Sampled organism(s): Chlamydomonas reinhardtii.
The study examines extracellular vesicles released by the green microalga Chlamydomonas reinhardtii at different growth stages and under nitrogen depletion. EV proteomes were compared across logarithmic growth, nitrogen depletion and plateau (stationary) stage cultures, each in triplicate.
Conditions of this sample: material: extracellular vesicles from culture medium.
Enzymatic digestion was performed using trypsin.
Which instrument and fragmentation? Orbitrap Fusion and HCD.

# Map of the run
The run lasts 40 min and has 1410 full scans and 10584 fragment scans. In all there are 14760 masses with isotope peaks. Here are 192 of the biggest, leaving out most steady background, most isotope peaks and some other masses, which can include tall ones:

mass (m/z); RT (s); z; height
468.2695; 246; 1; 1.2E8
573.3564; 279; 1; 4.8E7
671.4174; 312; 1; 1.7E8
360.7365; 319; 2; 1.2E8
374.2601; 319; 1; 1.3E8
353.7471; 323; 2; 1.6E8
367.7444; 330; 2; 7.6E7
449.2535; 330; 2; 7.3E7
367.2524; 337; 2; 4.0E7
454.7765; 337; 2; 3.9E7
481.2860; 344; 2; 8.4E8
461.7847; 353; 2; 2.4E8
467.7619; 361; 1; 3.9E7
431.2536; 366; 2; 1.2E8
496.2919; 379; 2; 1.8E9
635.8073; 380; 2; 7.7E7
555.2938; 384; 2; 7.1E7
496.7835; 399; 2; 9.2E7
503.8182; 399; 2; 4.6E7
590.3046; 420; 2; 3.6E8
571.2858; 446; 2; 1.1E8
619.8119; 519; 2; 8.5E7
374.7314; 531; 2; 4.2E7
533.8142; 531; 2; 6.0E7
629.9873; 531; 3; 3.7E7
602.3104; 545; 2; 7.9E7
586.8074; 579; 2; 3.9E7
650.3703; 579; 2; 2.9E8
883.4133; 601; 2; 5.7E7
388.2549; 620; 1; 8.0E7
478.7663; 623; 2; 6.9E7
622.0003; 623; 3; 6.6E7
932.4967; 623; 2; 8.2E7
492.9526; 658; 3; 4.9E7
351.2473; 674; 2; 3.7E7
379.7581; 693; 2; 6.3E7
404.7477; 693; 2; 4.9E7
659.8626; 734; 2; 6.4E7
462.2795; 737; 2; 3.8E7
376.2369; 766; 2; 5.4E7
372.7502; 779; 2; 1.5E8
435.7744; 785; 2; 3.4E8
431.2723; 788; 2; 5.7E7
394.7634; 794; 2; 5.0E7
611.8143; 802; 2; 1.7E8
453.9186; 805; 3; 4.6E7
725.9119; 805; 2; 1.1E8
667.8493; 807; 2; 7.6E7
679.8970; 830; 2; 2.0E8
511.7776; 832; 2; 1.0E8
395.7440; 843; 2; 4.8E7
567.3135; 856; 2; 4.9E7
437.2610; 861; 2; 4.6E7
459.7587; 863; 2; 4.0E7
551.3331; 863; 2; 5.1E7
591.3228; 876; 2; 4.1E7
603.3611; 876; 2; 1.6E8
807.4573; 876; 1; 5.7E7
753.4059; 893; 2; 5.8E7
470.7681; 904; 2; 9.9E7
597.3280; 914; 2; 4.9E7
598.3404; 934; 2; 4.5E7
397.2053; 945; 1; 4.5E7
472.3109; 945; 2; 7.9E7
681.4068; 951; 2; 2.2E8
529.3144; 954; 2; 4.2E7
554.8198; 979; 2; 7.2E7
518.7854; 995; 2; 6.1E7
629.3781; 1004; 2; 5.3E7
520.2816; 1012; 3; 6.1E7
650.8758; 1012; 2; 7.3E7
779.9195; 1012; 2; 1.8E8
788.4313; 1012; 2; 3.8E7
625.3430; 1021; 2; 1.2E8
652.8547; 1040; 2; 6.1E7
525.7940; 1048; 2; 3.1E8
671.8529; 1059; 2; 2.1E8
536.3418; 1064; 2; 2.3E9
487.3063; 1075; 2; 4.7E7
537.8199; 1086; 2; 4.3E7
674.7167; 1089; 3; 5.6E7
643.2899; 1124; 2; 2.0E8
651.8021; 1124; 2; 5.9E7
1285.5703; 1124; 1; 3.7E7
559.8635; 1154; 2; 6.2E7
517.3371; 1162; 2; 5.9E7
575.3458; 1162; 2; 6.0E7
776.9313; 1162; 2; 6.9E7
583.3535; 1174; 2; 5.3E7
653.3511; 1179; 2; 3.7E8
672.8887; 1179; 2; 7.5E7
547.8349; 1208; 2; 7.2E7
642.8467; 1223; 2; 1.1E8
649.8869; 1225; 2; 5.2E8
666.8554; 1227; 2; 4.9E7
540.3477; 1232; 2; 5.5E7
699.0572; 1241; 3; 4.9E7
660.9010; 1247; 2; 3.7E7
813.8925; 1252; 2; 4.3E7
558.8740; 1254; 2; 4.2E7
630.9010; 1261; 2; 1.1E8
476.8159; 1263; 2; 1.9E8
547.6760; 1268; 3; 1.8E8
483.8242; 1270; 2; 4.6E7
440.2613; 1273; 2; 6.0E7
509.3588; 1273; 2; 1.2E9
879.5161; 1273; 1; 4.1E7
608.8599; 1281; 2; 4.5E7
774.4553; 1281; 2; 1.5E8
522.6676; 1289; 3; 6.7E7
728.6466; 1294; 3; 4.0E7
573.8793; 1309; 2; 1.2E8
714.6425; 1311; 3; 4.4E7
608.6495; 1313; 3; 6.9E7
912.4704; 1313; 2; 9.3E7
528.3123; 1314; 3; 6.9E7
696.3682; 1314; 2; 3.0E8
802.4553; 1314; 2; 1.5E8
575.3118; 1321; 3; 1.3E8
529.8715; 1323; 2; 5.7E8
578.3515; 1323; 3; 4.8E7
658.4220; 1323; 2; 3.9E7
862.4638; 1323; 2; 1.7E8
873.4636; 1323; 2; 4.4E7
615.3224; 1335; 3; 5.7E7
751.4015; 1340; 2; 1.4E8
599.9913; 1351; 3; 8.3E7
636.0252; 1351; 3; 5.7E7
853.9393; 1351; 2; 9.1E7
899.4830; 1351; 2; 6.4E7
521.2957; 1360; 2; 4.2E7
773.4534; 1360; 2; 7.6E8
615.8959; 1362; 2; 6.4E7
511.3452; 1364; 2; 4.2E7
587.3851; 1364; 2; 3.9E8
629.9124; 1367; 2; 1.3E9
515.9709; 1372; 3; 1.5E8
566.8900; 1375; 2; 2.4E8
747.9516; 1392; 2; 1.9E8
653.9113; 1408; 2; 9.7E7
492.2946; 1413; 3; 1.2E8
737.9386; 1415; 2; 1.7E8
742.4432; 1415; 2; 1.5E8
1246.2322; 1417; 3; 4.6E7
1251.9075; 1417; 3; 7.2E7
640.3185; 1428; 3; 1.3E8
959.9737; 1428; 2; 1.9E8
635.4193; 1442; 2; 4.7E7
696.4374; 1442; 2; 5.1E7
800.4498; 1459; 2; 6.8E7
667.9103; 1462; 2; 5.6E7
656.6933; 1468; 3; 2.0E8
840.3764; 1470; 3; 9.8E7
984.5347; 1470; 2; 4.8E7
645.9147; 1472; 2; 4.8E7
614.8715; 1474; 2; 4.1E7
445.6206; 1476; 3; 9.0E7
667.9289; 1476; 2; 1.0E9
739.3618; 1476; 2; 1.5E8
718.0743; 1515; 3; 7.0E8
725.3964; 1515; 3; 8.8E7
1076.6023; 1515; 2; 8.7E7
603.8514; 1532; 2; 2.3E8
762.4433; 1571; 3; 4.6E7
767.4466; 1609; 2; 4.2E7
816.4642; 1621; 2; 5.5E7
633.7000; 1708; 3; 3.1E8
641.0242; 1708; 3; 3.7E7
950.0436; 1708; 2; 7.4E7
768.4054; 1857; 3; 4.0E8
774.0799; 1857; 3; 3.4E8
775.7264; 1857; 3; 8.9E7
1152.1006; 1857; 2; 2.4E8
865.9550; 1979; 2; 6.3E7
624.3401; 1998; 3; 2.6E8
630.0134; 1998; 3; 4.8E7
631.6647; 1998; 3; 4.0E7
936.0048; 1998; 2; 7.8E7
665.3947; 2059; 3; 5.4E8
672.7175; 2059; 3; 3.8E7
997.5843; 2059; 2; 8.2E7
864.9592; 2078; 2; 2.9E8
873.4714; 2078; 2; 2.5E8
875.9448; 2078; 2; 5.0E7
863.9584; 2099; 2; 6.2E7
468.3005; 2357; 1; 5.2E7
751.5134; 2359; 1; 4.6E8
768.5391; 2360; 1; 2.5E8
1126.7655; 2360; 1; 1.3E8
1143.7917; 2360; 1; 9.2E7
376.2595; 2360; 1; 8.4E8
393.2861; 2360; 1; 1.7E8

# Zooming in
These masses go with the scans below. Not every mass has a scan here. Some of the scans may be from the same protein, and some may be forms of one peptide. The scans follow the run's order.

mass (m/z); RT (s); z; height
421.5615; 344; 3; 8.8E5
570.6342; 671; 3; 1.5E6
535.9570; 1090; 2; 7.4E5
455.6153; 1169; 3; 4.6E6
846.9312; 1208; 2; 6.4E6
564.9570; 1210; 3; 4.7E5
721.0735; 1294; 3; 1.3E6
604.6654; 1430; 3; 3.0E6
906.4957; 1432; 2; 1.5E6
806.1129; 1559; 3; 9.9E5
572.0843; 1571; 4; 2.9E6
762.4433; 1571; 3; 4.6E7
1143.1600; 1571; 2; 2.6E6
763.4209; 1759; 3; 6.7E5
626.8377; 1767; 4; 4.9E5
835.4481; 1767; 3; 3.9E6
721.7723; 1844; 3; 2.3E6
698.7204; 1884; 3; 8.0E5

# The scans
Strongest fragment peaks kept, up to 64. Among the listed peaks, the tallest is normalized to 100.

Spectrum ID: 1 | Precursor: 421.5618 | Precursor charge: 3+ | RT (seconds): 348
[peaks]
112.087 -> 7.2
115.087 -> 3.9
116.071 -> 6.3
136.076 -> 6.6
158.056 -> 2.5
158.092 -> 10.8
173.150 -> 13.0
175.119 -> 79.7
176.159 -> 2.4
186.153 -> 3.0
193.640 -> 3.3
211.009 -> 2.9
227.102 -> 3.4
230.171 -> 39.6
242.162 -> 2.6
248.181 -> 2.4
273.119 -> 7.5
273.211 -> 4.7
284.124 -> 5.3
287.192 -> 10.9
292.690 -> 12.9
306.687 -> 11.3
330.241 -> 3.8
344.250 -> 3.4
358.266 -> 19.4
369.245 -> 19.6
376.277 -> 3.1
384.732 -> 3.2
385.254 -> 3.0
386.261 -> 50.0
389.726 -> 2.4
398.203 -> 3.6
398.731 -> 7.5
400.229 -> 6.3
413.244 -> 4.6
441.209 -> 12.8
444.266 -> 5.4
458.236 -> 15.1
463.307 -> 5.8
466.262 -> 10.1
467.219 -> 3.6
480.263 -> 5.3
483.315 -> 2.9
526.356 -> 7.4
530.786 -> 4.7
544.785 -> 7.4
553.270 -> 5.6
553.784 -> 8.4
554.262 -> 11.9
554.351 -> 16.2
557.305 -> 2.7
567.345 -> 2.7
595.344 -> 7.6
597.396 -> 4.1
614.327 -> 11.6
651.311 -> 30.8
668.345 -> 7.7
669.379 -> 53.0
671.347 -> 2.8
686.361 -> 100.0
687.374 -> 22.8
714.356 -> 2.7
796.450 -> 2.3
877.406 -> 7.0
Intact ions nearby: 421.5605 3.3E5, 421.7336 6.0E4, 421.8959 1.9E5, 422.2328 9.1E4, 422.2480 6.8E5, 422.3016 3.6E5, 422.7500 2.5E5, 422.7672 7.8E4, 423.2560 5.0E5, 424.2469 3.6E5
Assigned peaks: y1 +R (175.119) | y3 +YE (467.219) | y4 +S (554.262) | y5 +P (651.311) | y7 +PE (877.406) | b1^2+ +(tmt)-R (193.640) | b2^2+ +P (242.162) | b3^2+ +E (306.687) | b5 +PS (796.450) | b5^2+ (398.731) | b6^2+ +Y (480.263) | b7^2+ +E (544.785) | y1-17 (158.092) | b3-17 (595.344) | b5-18^2+ (389.726) | imm R-17 (112.087) | imm Y (136.076) | tag ion (230.171)
What it could be: {"(tmt)-RPEPSYER": "99%"}

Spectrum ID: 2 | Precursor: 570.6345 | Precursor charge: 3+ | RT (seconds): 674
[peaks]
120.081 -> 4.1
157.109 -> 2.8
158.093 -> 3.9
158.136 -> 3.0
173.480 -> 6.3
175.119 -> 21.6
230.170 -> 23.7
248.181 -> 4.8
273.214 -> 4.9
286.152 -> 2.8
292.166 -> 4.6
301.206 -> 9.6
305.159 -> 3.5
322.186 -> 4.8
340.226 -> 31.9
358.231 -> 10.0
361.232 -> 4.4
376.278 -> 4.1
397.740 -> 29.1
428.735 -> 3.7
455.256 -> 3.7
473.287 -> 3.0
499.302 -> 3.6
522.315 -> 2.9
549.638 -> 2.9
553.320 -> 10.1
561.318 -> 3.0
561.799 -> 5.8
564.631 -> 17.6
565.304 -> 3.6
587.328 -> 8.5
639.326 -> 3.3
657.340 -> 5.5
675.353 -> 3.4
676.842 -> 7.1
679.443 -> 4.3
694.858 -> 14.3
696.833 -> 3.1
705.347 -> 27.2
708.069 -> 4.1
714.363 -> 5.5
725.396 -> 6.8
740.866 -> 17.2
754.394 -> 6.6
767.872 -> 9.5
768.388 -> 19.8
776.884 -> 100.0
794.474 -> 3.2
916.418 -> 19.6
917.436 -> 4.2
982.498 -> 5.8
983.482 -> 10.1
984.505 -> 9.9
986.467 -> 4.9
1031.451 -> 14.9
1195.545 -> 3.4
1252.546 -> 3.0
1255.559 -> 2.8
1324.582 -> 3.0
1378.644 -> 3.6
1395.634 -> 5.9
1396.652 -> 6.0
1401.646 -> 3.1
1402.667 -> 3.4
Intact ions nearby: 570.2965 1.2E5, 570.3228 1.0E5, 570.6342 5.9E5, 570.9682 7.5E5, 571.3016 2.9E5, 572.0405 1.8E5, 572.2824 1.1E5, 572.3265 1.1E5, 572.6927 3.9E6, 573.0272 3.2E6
Assigned peaks: y1 +R (175.119) | y2 +F (322.186) | y3 +K(tmt) (679.443) | y3^2+ (340.226) | y4 +D (794.474) | y4^2+ (397.740) | y5^2+ +D (455.256) | y10^2+ (676.842) | y11^2+ +G (705.347) | b1 +(tmt)-A (301.206) | b2 +G (358.231) | b5 +PDS (657.340) | b6 +G (714.363) | b8 +SD (916.418) | b9 +D (1031.451) | b10^2+ +K(tmt) (694.858) | b11^2+ +F (768.388) | y1-18 (157.109) | y1-17 (158.093) | y2-17 (305.159) | y8-18^2+ (561.799) | y11-17^2+ (696.833) | b5-18 (639.326) | a1 (273.214) | prec-18^3+ (564.631) | SDDK(tmt) internal (675.353) | imm F (120.081) | tag ion (230.170)
What it could be: {"(tmt)-AGPDSGSDDK(tmt)FR": "99%"}

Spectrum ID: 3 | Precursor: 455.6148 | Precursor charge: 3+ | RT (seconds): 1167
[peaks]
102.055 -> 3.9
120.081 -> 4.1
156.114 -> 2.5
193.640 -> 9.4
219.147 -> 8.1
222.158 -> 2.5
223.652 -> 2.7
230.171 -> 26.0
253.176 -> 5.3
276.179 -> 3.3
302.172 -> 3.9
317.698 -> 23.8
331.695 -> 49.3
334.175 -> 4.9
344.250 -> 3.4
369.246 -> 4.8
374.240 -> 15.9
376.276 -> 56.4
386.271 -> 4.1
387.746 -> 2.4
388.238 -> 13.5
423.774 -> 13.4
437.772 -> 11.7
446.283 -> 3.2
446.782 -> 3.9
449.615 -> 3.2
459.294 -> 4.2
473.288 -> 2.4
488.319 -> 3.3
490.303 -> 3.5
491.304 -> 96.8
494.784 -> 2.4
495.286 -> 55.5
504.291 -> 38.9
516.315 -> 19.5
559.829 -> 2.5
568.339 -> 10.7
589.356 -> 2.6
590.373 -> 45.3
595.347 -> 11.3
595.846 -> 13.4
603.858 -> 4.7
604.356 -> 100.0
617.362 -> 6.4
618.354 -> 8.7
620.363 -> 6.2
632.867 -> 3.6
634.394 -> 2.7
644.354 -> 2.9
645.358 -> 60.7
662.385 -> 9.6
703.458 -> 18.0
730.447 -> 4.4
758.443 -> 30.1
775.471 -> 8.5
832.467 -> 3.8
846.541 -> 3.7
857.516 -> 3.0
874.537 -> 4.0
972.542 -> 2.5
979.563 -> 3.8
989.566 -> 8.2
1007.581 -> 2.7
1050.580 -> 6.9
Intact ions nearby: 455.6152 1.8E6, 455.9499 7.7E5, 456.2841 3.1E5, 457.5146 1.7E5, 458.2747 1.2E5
Assigned peaks: y1 +K(tmt) (376.276) | y2 +D (491.304) | y3 +V (590.373) | y4 +L (703.458) | y6 +FE (979.563) | b1 +(tmt)-R (386.271) | b1^2+ (193.640) | b3 +FE (662.385) | b3^2+ (331.695) | b4 +L (775.471) | b4^2+ (388.238) | b5 +V (874.537) | b5^2+ (437.772) | b6 +D (989.566) | b6^2+ (495.286) | b2-17 (516.315) | b3-17 (645.358) | b4-17 (758.443) | b5-17 (857.516) | b6-17 (972.542) | a3 (634.394) | a5 (846.541) | prec-18^3+ (449.615) | imm E (102.055) | imm F (120.081) | tag ion (230.171)
What it could be: {"(tmt)-RFELVDK(tmt)": "98%"}

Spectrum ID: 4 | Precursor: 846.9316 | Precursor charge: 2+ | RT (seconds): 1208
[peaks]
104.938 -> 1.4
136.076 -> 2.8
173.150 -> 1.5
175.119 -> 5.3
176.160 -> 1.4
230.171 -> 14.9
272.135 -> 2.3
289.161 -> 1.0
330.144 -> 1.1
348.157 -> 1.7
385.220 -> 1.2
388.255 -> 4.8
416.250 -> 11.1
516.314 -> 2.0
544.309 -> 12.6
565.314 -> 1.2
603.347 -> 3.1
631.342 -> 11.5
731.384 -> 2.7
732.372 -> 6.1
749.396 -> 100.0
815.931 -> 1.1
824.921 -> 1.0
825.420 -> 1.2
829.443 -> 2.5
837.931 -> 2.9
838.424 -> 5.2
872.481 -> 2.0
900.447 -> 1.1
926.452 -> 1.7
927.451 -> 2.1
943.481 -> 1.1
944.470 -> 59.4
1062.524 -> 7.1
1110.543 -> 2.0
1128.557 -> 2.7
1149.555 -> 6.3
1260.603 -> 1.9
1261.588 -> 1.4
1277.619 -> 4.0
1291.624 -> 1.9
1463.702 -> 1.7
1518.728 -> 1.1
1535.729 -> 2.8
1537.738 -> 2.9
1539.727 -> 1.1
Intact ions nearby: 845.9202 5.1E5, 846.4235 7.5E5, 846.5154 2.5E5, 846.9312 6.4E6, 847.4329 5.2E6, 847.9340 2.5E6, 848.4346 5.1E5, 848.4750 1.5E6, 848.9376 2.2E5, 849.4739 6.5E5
Assigned peaks: y1 +R (175.119) | y2 +N (289.161) | y4 +YL (565.314) | y6 +PS (749.396) | y9 +PTD (1062.524) | y10 +S (1149.555) | y11 +Q (1277.619) | b1 +(tmt)-W (416.250) | b2 +Q (544.309) | b3 +S (631.342) | b5 +PT (829.443) | b6 +D (944.470) | b8 +PS (1128.557) | b9 +Y (1291.624) | y2-17 (272.135) | y3-17 (385.220) | y6-18 (731.384) | y6-17 (732.372) | b6-18 (926.452) | b6-17 (927.451) | b8-18 (1110.543) | a1 (388.255) | a2 (516.314) | a3 (603.347) | prec-18^2+ (837.931) | prec-17^2+ (838.424) | PSY-18 internal (330.144) | PSY internal (348.157) | imm Y (136.076) | tag ion (230.171)
What it could be: {"(tmt)-WQSPTDPSYLNR": "99%"}

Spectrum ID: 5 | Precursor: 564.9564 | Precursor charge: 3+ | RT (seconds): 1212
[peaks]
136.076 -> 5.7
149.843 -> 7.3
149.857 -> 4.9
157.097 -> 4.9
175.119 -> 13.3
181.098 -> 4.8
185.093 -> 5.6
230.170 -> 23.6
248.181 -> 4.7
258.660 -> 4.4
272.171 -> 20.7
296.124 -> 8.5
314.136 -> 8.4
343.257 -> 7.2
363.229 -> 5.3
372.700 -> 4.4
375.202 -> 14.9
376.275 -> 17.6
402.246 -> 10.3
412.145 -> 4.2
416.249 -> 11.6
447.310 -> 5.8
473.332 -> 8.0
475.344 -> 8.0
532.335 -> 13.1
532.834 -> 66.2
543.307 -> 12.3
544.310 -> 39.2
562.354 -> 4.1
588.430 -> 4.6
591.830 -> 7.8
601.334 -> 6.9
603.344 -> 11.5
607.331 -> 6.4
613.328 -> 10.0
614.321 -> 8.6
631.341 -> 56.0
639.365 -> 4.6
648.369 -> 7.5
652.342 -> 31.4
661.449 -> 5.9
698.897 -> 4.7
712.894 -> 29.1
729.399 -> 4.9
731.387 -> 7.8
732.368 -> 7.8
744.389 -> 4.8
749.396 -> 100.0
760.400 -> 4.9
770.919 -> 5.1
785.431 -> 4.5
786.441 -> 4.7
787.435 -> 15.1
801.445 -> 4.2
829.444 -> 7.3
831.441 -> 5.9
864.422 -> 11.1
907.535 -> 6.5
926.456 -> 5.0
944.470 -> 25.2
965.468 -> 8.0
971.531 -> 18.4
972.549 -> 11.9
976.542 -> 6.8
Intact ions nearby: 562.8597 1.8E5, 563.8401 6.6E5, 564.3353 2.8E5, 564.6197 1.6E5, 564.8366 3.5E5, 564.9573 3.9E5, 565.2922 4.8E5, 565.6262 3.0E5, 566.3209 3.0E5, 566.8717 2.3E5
Same neutral mass as scan 4, in a different charge state and at about the same time. The peaks in common include that scan's b1, b2, b3, b5, b6, y1 and y6.
Assigned peaks: y1 +R (175.119) | y3 +LN (402.246) | y5 +SY (652.342) | y6 +P (749.396) | y6^2+ (375.202) | y7 +D (864.422) | y8 +T (965.468) | b1 +(tmt)-W (416.249) | b2 +Q (544.310) | b3 +S (631.341) | b5 +PT (829.444) | b6 +D (944.470) | y6-18 (731.387) | y6-17 (732.368) | b3-18 (613.328) | b3-17 (614.321) | b6-18 (926.456) | a3 (603.344) | a5 (801.445) | SP-28 internal (157.097) | SP internal (185.093) | PTD-18 internal (296.124) | PTD internal (314.136) | imm Y (136.076) | tag ion (230.170)
What it could be: {"(tmt)-WQSPTDPSYLNR": "99%"}

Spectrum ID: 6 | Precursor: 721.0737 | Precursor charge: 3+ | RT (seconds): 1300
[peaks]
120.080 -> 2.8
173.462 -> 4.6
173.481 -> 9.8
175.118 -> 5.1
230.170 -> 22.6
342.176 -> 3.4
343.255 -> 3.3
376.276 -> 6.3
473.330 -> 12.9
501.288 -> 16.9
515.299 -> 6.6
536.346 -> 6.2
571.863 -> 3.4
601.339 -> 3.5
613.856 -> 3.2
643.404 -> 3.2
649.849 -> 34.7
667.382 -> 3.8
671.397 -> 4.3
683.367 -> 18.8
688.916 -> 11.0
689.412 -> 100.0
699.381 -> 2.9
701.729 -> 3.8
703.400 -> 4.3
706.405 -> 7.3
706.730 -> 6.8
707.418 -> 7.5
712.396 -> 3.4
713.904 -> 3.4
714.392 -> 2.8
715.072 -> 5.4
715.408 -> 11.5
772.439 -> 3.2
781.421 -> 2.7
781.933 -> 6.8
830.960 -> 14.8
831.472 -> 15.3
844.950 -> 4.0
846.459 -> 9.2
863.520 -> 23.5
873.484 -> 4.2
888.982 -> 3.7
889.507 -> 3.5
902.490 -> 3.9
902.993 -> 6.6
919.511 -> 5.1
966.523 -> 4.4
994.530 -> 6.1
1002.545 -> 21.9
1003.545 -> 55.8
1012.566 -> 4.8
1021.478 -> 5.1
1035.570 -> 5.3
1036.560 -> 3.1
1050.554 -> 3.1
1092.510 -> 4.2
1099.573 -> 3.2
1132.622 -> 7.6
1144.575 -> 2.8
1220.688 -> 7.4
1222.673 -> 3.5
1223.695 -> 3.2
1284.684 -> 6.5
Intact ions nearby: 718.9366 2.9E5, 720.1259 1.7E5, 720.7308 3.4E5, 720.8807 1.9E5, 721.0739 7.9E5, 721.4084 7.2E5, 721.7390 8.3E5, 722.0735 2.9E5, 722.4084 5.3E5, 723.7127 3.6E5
Assigned peaks: y1 +K(tmt) (376.276) | y2 +P (473.330) | y4 +SF (707.418) | y6 +GV (863.520) | y8 +GD (1035.570) | y9 +P (1132.622) | y13^2+ (781.421) | y14^2+ +V (830.960) | b3 +(tmt)-GVD (501.288) | b5 +VA (671.397) | b6 +T (772.439) | b7 +T (873.484) | b8^2+ +R (515.299) | b11^2+ +PGD (649.849) | b15^2+ (844.950) | y4-18 (689.412) | b8-17 (1012.566) | prec-18^3+ (715.072) | prec-17^3+ (715.408) | imm F (120.080) | tag ion (230.170)
What it could be: {"(tmt)-GVDVATTRPGDGVSFPK(tmt)": "99%"}

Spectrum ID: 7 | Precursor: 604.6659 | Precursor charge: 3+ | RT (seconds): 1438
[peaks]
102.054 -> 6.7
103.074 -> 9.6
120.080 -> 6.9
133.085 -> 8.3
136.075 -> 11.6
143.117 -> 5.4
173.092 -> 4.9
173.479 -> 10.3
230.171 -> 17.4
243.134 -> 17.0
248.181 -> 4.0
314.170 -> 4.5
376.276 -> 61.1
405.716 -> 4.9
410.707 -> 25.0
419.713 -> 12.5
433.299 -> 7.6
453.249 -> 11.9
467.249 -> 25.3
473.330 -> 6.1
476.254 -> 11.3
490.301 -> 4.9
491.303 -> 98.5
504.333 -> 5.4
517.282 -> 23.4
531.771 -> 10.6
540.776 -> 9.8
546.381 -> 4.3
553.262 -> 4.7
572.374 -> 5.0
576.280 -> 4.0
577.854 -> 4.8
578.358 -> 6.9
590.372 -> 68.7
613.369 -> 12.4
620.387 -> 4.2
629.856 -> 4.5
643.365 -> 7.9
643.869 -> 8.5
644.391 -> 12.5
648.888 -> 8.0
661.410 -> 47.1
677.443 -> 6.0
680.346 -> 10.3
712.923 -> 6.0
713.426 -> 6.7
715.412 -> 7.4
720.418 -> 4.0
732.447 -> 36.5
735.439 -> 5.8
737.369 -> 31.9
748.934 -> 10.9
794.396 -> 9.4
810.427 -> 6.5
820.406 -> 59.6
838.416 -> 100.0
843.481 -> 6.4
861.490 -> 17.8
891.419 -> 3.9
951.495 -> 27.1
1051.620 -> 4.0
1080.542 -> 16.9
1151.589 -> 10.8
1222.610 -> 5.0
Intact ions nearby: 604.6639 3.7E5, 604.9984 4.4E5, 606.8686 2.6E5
Assigned peaks: y1 +K(tmt) (376.276) | y2 +D (491.303) | y3 +V (590.372) | y4 +A (661.410) | y5 +A (732.447) | y6 +E (861.490) | b3 +(tmt)-TAD (517.282) | b4 +Y (680.346) | b5 +G (737.369) | b6 +T (838.416) | b7 +L (951.495) | b8 +E (1080.542) | b9 +A (1151.589) | b10 +A (1222.610) | y6-18 (843.481) | b6-18 (820.406) | LE internal (243.134) | LEA internal (314.170) | imm E (102.054) | imm Y (136.075) | tag ion (230.171)
What it could be: {"(tmt)-TADYGTLEAAVDK(tmt)": "99%"}

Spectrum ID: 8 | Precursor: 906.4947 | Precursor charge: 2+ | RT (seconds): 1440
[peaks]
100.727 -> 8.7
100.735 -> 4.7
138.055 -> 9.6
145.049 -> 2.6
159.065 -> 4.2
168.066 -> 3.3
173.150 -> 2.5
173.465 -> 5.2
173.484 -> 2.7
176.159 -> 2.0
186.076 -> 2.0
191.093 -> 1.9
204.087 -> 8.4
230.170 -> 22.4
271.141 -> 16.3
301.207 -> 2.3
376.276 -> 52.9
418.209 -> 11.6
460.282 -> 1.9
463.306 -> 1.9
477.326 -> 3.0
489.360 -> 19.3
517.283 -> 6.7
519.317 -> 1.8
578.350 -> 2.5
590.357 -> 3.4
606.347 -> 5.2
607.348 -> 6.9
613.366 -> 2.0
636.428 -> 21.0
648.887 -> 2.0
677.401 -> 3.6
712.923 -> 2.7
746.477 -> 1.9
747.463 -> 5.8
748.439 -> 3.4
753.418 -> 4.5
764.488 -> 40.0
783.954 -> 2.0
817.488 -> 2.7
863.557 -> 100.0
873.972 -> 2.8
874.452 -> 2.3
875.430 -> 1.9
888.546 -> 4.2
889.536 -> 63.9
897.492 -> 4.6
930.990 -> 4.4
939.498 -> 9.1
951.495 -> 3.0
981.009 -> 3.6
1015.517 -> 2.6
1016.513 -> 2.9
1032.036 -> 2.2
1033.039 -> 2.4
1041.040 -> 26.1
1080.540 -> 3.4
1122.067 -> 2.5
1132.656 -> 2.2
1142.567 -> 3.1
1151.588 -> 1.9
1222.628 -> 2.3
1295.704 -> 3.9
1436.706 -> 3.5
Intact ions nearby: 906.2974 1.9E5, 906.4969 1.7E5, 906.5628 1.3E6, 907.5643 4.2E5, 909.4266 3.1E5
Same neutral mass as scan 7, at another charge and at about the same time. Shared peaks include that scan's b3, b7, b8, b9, b10 and y1.
Assigned peaks: y1 +K(tmt) (376.276) | y9 (1132.656) | y10 +Y (1295.704) | b3 +(tmt)-TAD (517.283) | b7 (951.495) | b8 +E (1080.540) | b9 +A (1151.588) | b10 +A (1222.628) | b12 +VD (1436.706) | prec-18^2+ (897.492) | tag ion (230.170)
What it could be: {"(tmt)-TADYGTLEAAVDK(tmt)": "90%"}

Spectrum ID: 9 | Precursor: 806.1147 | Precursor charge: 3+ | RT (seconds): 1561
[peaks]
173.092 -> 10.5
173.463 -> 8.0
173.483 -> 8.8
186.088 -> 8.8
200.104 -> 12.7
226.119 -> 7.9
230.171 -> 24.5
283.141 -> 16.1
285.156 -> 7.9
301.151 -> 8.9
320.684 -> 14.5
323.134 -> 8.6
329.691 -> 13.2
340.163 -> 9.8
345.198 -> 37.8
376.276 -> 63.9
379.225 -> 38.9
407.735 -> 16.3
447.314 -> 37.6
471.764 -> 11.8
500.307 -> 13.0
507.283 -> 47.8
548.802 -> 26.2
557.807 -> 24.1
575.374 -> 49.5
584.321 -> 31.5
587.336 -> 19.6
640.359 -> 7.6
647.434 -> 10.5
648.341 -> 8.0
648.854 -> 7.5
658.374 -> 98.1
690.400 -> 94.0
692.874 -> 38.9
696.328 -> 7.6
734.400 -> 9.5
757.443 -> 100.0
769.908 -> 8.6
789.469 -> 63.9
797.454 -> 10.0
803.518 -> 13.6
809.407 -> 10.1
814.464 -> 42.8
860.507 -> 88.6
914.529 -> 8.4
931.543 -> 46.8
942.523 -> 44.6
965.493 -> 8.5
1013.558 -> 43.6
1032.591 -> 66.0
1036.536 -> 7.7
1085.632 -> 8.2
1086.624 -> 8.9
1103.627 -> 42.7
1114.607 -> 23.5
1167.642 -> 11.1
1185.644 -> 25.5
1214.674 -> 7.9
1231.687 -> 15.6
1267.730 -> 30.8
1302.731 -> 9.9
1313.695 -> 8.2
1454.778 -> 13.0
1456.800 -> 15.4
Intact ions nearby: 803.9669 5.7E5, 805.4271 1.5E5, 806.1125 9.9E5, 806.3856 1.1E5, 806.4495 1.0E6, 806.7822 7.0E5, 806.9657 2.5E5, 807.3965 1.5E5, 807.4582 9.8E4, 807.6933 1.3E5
Assigned peaks: y1 +K(tmt) (376.276) | y2 +A (447.314) | y3 +Q (575.374) | y4 +D (690.400) | y5 +V (789.469) | y6 +A (860.507) | y7 +A (931.543) | y8 +T (1032.591) | y9 +A (1103.627) | y10 +Q (1231.687) | y11 +A (1302.731) | b4 (500.307) | b5 +S (587.336) | b6 +A (658.374) | b7 +V (757.443) | b8 +G (814.464) | b9 +Q (942.523) | b10 +A (1013.558) | b11 +T (1114.607) | b12 +A (1185.644) | b13 +Q (1313.695) | y13-18 (1456.800) | b6-18 (640.359) | b12-18 (1167.642) | a9 (914.529) | AT internal (173.092) | GQ internal (186.088) | QA internal (200.104) | QAT-18 internal (283.141) | VGQ internal (285.156) | QAT internal (301.151) | tag ion (230.171)
What it could be: {"(tmt)-GAAASAVGQATAQATAAVDQAK(tmt)": "99%"}

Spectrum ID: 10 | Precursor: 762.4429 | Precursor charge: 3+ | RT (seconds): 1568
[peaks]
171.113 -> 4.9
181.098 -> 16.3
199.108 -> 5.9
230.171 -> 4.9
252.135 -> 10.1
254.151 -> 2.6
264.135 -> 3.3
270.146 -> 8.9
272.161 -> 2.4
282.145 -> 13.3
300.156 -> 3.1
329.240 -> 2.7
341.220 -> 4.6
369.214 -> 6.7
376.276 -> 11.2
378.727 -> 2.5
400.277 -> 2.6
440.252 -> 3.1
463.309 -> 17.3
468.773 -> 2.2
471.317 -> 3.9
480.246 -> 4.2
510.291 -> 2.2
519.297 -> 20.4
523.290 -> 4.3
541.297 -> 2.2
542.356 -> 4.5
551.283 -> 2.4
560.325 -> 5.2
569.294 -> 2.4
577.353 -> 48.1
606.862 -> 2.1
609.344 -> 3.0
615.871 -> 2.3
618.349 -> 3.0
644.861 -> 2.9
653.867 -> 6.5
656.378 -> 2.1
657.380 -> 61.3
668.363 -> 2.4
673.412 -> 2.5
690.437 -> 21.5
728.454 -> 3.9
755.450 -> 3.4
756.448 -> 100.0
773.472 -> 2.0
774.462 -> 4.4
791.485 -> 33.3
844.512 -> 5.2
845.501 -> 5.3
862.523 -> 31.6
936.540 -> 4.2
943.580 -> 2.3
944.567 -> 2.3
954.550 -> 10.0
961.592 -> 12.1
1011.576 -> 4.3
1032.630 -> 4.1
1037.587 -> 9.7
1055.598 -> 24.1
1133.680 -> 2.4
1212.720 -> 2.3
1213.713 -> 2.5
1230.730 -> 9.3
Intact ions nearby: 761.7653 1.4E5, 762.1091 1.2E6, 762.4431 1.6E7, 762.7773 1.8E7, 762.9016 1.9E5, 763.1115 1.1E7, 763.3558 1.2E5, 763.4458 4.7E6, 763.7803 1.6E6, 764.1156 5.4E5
Assigned peaks: y1 +K(tmt) (376.276) | y2 +S (463.309) | y3 +N (577.353) | y4 +L (690.437) | y5 +T (791.485) | y6 +A (862.523) | y7 +V (961.592) | y8 +A (1032.630) | y9 +T (1133.680) | y10 +P (1230.730) | y10^2+ (615.871) | b1 +(tmt)-V (329.240) | b2 +A (400.277) | b3 +A (471.317) | b4 +A (542.356) | b5 +D (657.380) | b6 +V (756.448) | b8 +PT (954.550) | b9 +T (1055.598) | y3-17 (560.325) | y4-17 (673.412) | y5-18 (773.472) | y5-17 (774.462) | y6-18 (844.512) | y6-17 (845.501) | y7-18 (943.580) | y7-17 (944.567) | y10-18 (1212.720) | y10-17 (1213.713) | y10-18^2+ (606.862) | b8-18 (936.540) | b9-18 (1037.587) | a6 (728.454) | AV internal (171.113) | PT-18 internal (181.098) | PT internal (199.108) | PTA-18 internal (252.135) | TAV-18 internal (254.151) | PTA internal (270.146) | TAV internal (272.161) | PTT-18 internal (282.145) | PTT internal (300.156) | PTAV internal (369.214) | PTAVA internal (440.252) | PTAVAT internal (541.297) | PTTPTA internal (569.294) | tag ion (230.171)
What it could be: {"(tmt)-VAAADVPTTPTAVATLNSK(tmt)": "99%"}

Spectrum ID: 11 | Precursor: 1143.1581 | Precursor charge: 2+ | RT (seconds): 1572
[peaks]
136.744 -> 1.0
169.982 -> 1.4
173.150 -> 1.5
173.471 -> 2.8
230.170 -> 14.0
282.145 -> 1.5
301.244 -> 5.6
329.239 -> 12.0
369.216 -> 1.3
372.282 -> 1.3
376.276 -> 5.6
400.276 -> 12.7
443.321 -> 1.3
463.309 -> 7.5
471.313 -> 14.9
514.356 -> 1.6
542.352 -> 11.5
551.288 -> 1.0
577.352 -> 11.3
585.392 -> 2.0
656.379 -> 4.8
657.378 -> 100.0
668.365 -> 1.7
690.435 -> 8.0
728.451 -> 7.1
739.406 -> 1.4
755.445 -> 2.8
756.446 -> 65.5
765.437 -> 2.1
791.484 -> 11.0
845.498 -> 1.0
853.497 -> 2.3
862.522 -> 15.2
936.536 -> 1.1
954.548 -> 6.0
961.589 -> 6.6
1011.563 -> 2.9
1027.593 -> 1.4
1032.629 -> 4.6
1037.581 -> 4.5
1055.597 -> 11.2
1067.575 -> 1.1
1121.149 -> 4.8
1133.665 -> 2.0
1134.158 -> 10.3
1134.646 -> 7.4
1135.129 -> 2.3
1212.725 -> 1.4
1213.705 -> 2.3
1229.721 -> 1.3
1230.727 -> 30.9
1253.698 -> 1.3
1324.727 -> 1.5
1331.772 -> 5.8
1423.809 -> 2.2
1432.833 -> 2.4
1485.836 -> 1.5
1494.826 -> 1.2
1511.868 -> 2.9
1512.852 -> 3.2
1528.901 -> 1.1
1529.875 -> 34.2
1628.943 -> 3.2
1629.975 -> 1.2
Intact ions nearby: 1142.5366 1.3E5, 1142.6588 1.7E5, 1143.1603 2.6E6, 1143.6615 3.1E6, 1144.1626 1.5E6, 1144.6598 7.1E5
The same neutral mass as scan 10, in a different charge state and at about the same time. The peaks in common include that scan's y3, y4, y5, y6, y7, y8, y9 and y10.
Assigned peaks: y1 +K(tmt) (376.276) | y2 +S (463.309) | y3 +N (577.352) | y4 +L (690.435) | y5 +T (791.484) | y6 +A (862.522) | y7 +V (961.589) | y8 +A (1032.629) | y9 +T (1133.665) | y10 +P (1230.727) | y11 +T (1331.772) | y12 +T (1432.833) | y13 +P (1529.875) | y13^2+ (765.437) | y14 +V (1628.943) | b1 +(tmt)-V (329.239) | b2 +A (400.276) | b3 +A (471.313) | b4 +A (542.352) | b5 +D (657.378) | b6 +V (756.446) | b7 +P (853.497) | b8 +T (954.548) | b9 +T (1055.597) | b11 +PT (1253.698) | b12 +A (1324.727) | b13 +V (1423.809) | b14 +A (1494.826) | y6-17 (845.498) | y10-18 (1212.725) | y10-17 (1213.705) | y13-18 (1511.868) | y13-17 (1512.852) | b8-18 (936.536) | b9-18 (1037.581) | a1 (301.244) | a2 (372.282) | a3 (443.321) | a4 (514.356) | a6 (728.451) | a9 (1027.593) | prec-18^2+ (1134.158) | prec-17^2+ (1134.646) | PTAV internal (369.216) | tag ion (230.170)
What it could be: {"(tmt)-VAAADVPTTPTAVATLNSK(tmt)": "99%"}

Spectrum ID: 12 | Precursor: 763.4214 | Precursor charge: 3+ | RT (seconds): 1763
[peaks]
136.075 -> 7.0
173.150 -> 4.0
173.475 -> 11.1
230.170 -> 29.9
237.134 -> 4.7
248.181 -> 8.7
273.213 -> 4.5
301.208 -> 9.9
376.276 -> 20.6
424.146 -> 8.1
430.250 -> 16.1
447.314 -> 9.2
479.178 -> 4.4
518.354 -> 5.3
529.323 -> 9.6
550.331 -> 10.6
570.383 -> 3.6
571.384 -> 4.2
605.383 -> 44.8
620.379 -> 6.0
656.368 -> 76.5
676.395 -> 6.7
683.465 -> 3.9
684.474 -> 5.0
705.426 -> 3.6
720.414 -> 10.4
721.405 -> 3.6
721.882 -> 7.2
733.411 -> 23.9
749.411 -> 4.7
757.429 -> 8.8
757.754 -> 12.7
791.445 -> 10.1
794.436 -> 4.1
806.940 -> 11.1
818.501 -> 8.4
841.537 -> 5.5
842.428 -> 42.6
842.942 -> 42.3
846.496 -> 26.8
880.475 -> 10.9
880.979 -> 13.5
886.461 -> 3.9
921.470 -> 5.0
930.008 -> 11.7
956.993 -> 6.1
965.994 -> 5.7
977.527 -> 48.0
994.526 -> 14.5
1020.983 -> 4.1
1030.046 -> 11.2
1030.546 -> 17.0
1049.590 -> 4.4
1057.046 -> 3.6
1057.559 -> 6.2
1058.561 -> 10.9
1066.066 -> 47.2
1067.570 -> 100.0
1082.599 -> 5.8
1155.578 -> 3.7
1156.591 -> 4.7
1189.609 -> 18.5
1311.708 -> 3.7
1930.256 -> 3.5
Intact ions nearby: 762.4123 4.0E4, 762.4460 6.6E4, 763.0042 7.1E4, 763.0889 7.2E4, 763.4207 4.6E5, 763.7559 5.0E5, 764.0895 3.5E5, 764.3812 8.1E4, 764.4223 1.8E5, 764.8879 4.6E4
Assigned peaks: y1 +K(tmt) (376.276) | y2 +A (447.314) | y3 +A (518.354) | y4 +S (605.383) | y5 +D (720.414) | y6 +A (791.445) | y7 +W (977.527) | y9 +PD (1189.609) | y11^2+ +PR (721.882) | y13^2+ +GI (806.940) | y14^2+ +F (880.475) | y15^2+ +V (930.008) | y16^2+ +E (994.526) | b1 +(tmt)-A (301.208) | b2 +E (430.250) | b3 +V (529.323) | b4 +F (676.395) | b5 +G (733.411) | b6 +I (846.496) | b8^2+ +PR (550.331) | b10 +PD (1311.708) | b10^2+ (656.368) | b11^2+ +W (749.411) | b13^2+ +AD (842.428) | b15^2+ +SA (921.470) | b16^2+ +A (956.993) | a1 (273.213) | a6 (818.501) | prec-18^3+ (757.429) | prec-17^3+ (757.754) | tag ion (230.170) | y14^2+ isotope (880.979)
What it could be: {"(tmt)-AEVFGIPRPDWADSAAK(tmt)": "99%"}

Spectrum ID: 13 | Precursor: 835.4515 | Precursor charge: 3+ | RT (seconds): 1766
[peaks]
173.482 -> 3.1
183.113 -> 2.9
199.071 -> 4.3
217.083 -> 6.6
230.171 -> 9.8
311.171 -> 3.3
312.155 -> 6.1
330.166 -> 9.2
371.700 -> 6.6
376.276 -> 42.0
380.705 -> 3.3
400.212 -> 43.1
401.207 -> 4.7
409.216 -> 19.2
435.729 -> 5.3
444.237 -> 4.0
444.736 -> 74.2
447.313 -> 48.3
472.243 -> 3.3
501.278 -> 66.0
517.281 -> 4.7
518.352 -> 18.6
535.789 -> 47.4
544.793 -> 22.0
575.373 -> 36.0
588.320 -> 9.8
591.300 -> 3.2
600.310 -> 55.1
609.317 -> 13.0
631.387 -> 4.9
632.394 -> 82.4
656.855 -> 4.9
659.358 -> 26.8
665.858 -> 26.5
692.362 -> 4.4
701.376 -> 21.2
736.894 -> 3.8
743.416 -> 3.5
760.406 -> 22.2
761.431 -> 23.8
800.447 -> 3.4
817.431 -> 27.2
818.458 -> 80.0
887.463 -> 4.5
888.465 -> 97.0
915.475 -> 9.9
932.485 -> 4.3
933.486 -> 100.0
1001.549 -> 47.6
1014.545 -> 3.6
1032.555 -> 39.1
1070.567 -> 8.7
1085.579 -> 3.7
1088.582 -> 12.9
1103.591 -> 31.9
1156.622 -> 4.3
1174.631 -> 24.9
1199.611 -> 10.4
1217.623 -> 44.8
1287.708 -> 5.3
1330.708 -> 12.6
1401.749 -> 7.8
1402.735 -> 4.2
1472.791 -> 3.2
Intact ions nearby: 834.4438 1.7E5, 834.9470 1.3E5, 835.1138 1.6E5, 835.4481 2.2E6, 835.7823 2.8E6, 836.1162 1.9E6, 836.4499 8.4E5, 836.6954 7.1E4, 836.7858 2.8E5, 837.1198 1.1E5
Assigned peaks: y1 +K(tmt) (376.276) | y2 +A (447.313) | y3 +A (518.352) | y4 +G (575.373) | y5 +G (632.394) | y6 +E (761.431) | y7 +G (818.458) | y8 +D (933.486) | y9 +V (1032.555) | y10 +A (1103.591) | y11 +A (1174.631) | y12 +I (1287.708) | b3 +(tmt)-ASE (517.281) | b4 +A (588.320) | b5 +A (659.358) | b6 +T (760.406) | b7 +G (817.431) | b8 +A (888.465) | b9 +L (1001.549) | b10 +S (1088.582) | b11 +E (1217.623) | b12 +I (1330.708) | b13 +A (1401.749) | b14 +A (1472.791) | y7-18 (800.447) | y8-18 (915.475) | y9-18 (1014.545) | y10-18 (1085.579) | y11-18 (1156.622) | b10-18 (1070.567) | b11-18 (1199.611) | SE-18 internal (199.071) | SE internal (217.083) | LSE-18 internal (312.155) | LSE internal (330.166) | ALSE internal (401.207) | tag ion (230.171)
What it could be: {"(tmt)-ASEAATGALSEIAAVDGEGGAAK(tmt)": "99%"}

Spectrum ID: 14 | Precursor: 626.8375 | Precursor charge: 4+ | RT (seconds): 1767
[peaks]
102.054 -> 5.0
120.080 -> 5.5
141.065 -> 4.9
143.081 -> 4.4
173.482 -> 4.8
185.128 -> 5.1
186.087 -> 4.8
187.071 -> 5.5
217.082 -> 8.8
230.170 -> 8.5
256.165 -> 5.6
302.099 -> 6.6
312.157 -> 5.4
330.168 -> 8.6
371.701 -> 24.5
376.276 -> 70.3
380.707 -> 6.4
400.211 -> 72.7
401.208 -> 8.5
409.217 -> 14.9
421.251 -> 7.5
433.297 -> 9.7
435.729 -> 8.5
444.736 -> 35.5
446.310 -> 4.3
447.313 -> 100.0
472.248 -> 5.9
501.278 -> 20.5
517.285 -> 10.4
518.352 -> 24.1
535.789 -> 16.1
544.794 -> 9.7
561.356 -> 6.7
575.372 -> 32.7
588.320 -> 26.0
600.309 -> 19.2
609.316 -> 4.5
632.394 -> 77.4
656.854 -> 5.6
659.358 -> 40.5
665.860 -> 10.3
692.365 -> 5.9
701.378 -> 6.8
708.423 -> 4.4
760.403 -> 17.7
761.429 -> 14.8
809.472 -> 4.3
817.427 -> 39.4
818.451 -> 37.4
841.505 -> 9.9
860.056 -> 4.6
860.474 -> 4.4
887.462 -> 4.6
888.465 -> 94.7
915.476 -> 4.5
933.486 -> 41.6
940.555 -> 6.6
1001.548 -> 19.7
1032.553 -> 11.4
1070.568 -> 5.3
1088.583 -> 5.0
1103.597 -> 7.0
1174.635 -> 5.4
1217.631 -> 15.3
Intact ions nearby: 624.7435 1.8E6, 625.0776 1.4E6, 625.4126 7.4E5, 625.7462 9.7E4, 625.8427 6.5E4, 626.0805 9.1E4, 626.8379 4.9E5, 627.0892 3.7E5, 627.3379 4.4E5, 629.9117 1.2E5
Same neutral mass as scan 13, at another charge and at about the same time. Recurring here: that scan's y3, y4, y5, y7, y8, y9, y10 and y11.
Assigned peaks: y1 +K(tmt) (376.276) | y2 +A (447.313) | y3 +A (518.352) | y4 +G (575.372) | y5 +G (632.394) | y7 +GE (818.451) | y8 +D (933.486) | y9 +V (1032.553) | y10 +A (1103.597) | y11 +A (1174.635) | b3 +(tmt)-ASE (517.285) | b4 +A (588.320) | b5 +A (659.358) | b6 +T (760.403) | b7 +G (817.427) | b8 +A (888.465) | b9 +L (1001.548) | b10 +S (1088.583) | b11 +E (1217.631) | y8-18 (915.476) | b10-18 (1070.568) | a8 (860.474) | AA internal (143.081) | AL internal (185.128) | GGA internal (186.087) | GE internal (187.071) | SE internal (217.082) | IAA internal (256.165) | DGE internal (302.099) | LSE-18 internal (312.157) | LSE internal (330.168) | imm E (102.054) | tag ion (230.170)
What it could be: {"(tmt)-ASEAATGALSEIAAVDGEGGAAK(tmt)": "99%"}

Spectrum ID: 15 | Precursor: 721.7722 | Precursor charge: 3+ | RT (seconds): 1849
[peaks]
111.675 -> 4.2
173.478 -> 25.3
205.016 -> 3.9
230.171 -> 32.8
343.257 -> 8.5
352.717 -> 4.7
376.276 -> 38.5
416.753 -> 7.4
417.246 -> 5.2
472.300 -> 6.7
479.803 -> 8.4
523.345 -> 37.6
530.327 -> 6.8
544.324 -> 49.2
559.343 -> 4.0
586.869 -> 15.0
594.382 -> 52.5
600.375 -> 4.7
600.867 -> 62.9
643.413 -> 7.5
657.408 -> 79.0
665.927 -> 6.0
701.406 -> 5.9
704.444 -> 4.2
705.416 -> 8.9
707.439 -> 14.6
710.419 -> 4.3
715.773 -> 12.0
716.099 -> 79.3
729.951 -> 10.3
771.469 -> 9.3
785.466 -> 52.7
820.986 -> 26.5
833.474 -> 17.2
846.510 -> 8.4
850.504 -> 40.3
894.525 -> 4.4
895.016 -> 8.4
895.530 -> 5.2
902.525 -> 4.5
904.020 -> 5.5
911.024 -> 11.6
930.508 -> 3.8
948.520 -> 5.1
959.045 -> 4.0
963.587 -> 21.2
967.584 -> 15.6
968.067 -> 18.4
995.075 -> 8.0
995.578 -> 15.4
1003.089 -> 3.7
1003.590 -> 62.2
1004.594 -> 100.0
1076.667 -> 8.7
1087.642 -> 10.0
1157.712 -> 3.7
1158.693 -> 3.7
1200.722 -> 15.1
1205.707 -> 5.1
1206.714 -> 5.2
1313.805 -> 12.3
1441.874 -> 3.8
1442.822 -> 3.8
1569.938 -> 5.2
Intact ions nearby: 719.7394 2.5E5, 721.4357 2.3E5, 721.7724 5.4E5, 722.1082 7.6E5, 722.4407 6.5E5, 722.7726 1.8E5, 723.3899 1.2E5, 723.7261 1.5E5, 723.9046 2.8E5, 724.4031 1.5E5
Assigned peaks: y1 +K(tmt) (376.276) | y2 +F (523.345) | y3 +A (594.382) | y5 +QQ (850.504) | y6 +L (963.587) | y7 +L (1076.667) | y8 +E (1205.707) | y10^2+ +K(tmt)E (846.510) | y11^2+ +E (911.024) | b1 +(tmt)-L (343.257) | b2 +E (472.300) | b4^2+ +K(tmt)E (479.803) | b5 +E (1087.642) | b5^2+ (544.324) | b6 +L (1200.722) | b6^2+ (600.867) | b7 +L (1313.805) | b7^2+ (657.408) | b8 +Q (1441.874) | b9 +Q (1569.938) | b9^2+ (785.466) | b10^2+ +A (820.986) | b11^2+ +F (894.525) | y4-17 (705.416) | y5-17 (833.474) | y5-17^2+ (417.246) | y7-17^2+ (530.327) | y11-17^2+ (902.525) | prec-18^3+ (715.773) | prec-17^3+ (716.099) | tag ion (230.171) | y8 isotope (1206.714)
What it could be: {"(tmt)-LEK(tmt)EELLQQAFK(tmt)": "99%"}

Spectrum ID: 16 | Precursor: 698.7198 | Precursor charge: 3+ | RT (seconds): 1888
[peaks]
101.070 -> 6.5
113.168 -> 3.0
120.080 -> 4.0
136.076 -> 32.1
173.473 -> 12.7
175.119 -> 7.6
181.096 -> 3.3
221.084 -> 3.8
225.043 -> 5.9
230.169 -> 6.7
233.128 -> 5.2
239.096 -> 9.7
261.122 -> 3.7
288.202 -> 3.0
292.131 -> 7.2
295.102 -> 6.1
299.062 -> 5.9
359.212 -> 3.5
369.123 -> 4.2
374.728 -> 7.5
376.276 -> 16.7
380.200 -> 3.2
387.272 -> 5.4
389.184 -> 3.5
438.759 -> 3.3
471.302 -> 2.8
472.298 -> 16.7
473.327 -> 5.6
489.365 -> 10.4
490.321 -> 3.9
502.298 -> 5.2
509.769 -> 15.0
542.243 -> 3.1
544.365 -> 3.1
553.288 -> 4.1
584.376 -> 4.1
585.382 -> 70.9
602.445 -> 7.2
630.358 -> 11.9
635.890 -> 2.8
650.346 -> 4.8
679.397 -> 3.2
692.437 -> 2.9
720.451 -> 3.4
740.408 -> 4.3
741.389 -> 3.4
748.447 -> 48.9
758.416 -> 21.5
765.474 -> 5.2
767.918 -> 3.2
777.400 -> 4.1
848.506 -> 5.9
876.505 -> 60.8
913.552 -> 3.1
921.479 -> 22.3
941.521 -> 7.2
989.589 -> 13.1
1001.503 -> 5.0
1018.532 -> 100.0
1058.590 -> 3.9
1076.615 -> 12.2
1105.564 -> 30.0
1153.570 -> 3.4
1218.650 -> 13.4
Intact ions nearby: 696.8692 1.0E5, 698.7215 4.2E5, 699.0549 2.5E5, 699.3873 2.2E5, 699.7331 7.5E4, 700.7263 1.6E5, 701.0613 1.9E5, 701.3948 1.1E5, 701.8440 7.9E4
Assigned peaks: y1 +R (175.119) | y2 +I (288.202) | y3 +V (387.272) | y4 +D (502.298) | y5 +Q (630.358) | y6 +Q (758.416) | y7 +Y (921.479) | y8 +P (1018.532) | y8^2+ (509.769) | y9 +S (1105.564) | y9^2+ (553.288) | y10 +L (1218.650) | b1 +(tmt)-E (359.212) | b2 +I (472.298) | b3 +L (585.382) | b4 +Y (748.447) | b5 +Q (876.505) | b6 +L (989.589) | b7 +S (1076.615) | y6-18 (740.408) | y6-17 (741.389) | y8-17 (1001.503) | a4 (720.451) | a5 (848.506) | PY-28 internal (233.128) | PY internal (261.122) | YQ internal (292.131) | PYQ internal (389.184) | imm Q (101.070) | imm Y (136.076) | tag ion (230.169)
What it could be: {"(tmt)-EILYQLSPYQQDVIR": "99%"}

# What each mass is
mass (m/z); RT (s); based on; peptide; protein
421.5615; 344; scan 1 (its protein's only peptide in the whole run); (tmt)-RPEPSYER; RRM domain-containing protein (A0A2K3DTX1) (rests on one peptide)
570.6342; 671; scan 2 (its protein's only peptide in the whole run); (tmt)-AGPDSGSDDK(tmt)FR; Right handed beta helix domain-containing protein (A0A2K3DCU8) (rests on one peptide)
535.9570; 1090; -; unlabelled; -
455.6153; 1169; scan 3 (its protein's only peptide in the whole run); (tmt)-RFELVDK(tmt); Uncharacterized protein (A0A2K3DLW1) (rests on one peptide)
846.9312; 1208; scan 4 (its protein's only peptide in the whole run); (tmt)-WQSPTDPSYLNR; VLE (rests on one peptide)
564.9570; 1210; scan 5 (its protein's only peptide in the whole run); (tmt)-WQSPTDPSYLNR; VLE (rests on one peptide)
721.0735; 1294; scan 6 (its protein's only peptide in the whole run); (tmt)-GVDVATTRPGDGVSFPK(tmt); peptidylprolyl isomerase (A8HUK0) (rests on one peptide)
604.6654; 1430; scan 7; (tmt)-TADYGTLEAAVDK(tmt); ADP-ribosylglycohydrolase (A0A2K3D8I0)
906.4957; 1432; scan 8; (tmt)-TADYGTLEAAVDK(tmt); ADP-ribosylglycohydrolase (A0A2K3D8I0)
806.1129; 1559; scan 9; (tmt)-GAAASAVGQATAQATAAVDQAK(tmt); ADP-ribosylglycohydrolase (A0A2K3D8I0)
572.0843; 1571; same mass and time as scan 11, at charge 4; (tmt)-VAAADVPTTPTAVATLNSK(tmt); FAS1 domain-containing protein (A8JDR9)
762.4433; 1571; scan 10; (tmt)-VAAADVPTTPTAVATLNSK(tmt); FAS1 domain-containing protein (A8JDR9)
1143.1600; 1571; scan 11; (tmt)-VAAADVPTTPTAVATLNSK(tmt); FAS1 domain-containing protein (A8JDR9)
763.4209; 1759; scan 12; (tmt)-AEVFGIPRPDWADSAAK(tmt); E1 ubiquitin-activating enzyme (A8J1C1)
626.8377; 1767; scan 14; (tmt)-ASEAATGALSEIAAVDGEGGAAK(tmt); ADP-ribosylglycohydrolase (A0A2K3D8I0)
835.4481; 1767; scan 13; (tmt)-ASEAATGALSEIAAVDGEGGAAK(tmt); ADP-ribosylglycohydrolase (A0A2K3D8I0)
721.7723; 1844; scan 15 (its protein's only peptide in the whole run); (tmt)-LEK(tmt)EELLQQAFK(tmt); CrCDPK1 (rests on one peptide)
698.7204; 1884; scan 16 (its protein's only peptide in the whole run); (tmt)-EILYQLSPYQQDVIR; Mitochondrial ubiquinol-cytochrome c oxidoreductase subunit 8 (A8J7I9) (rests on one peptide)

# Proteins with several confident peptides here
- Scans 7, 8, 9, 13 and 14: 3 peptides of ADP-ribosylglycohydrolase (CHLRE_11g477950v5, A0A2K3D8I0). These scans cover residues 318-330, 883-904 and 950-972 of its 1011 residues.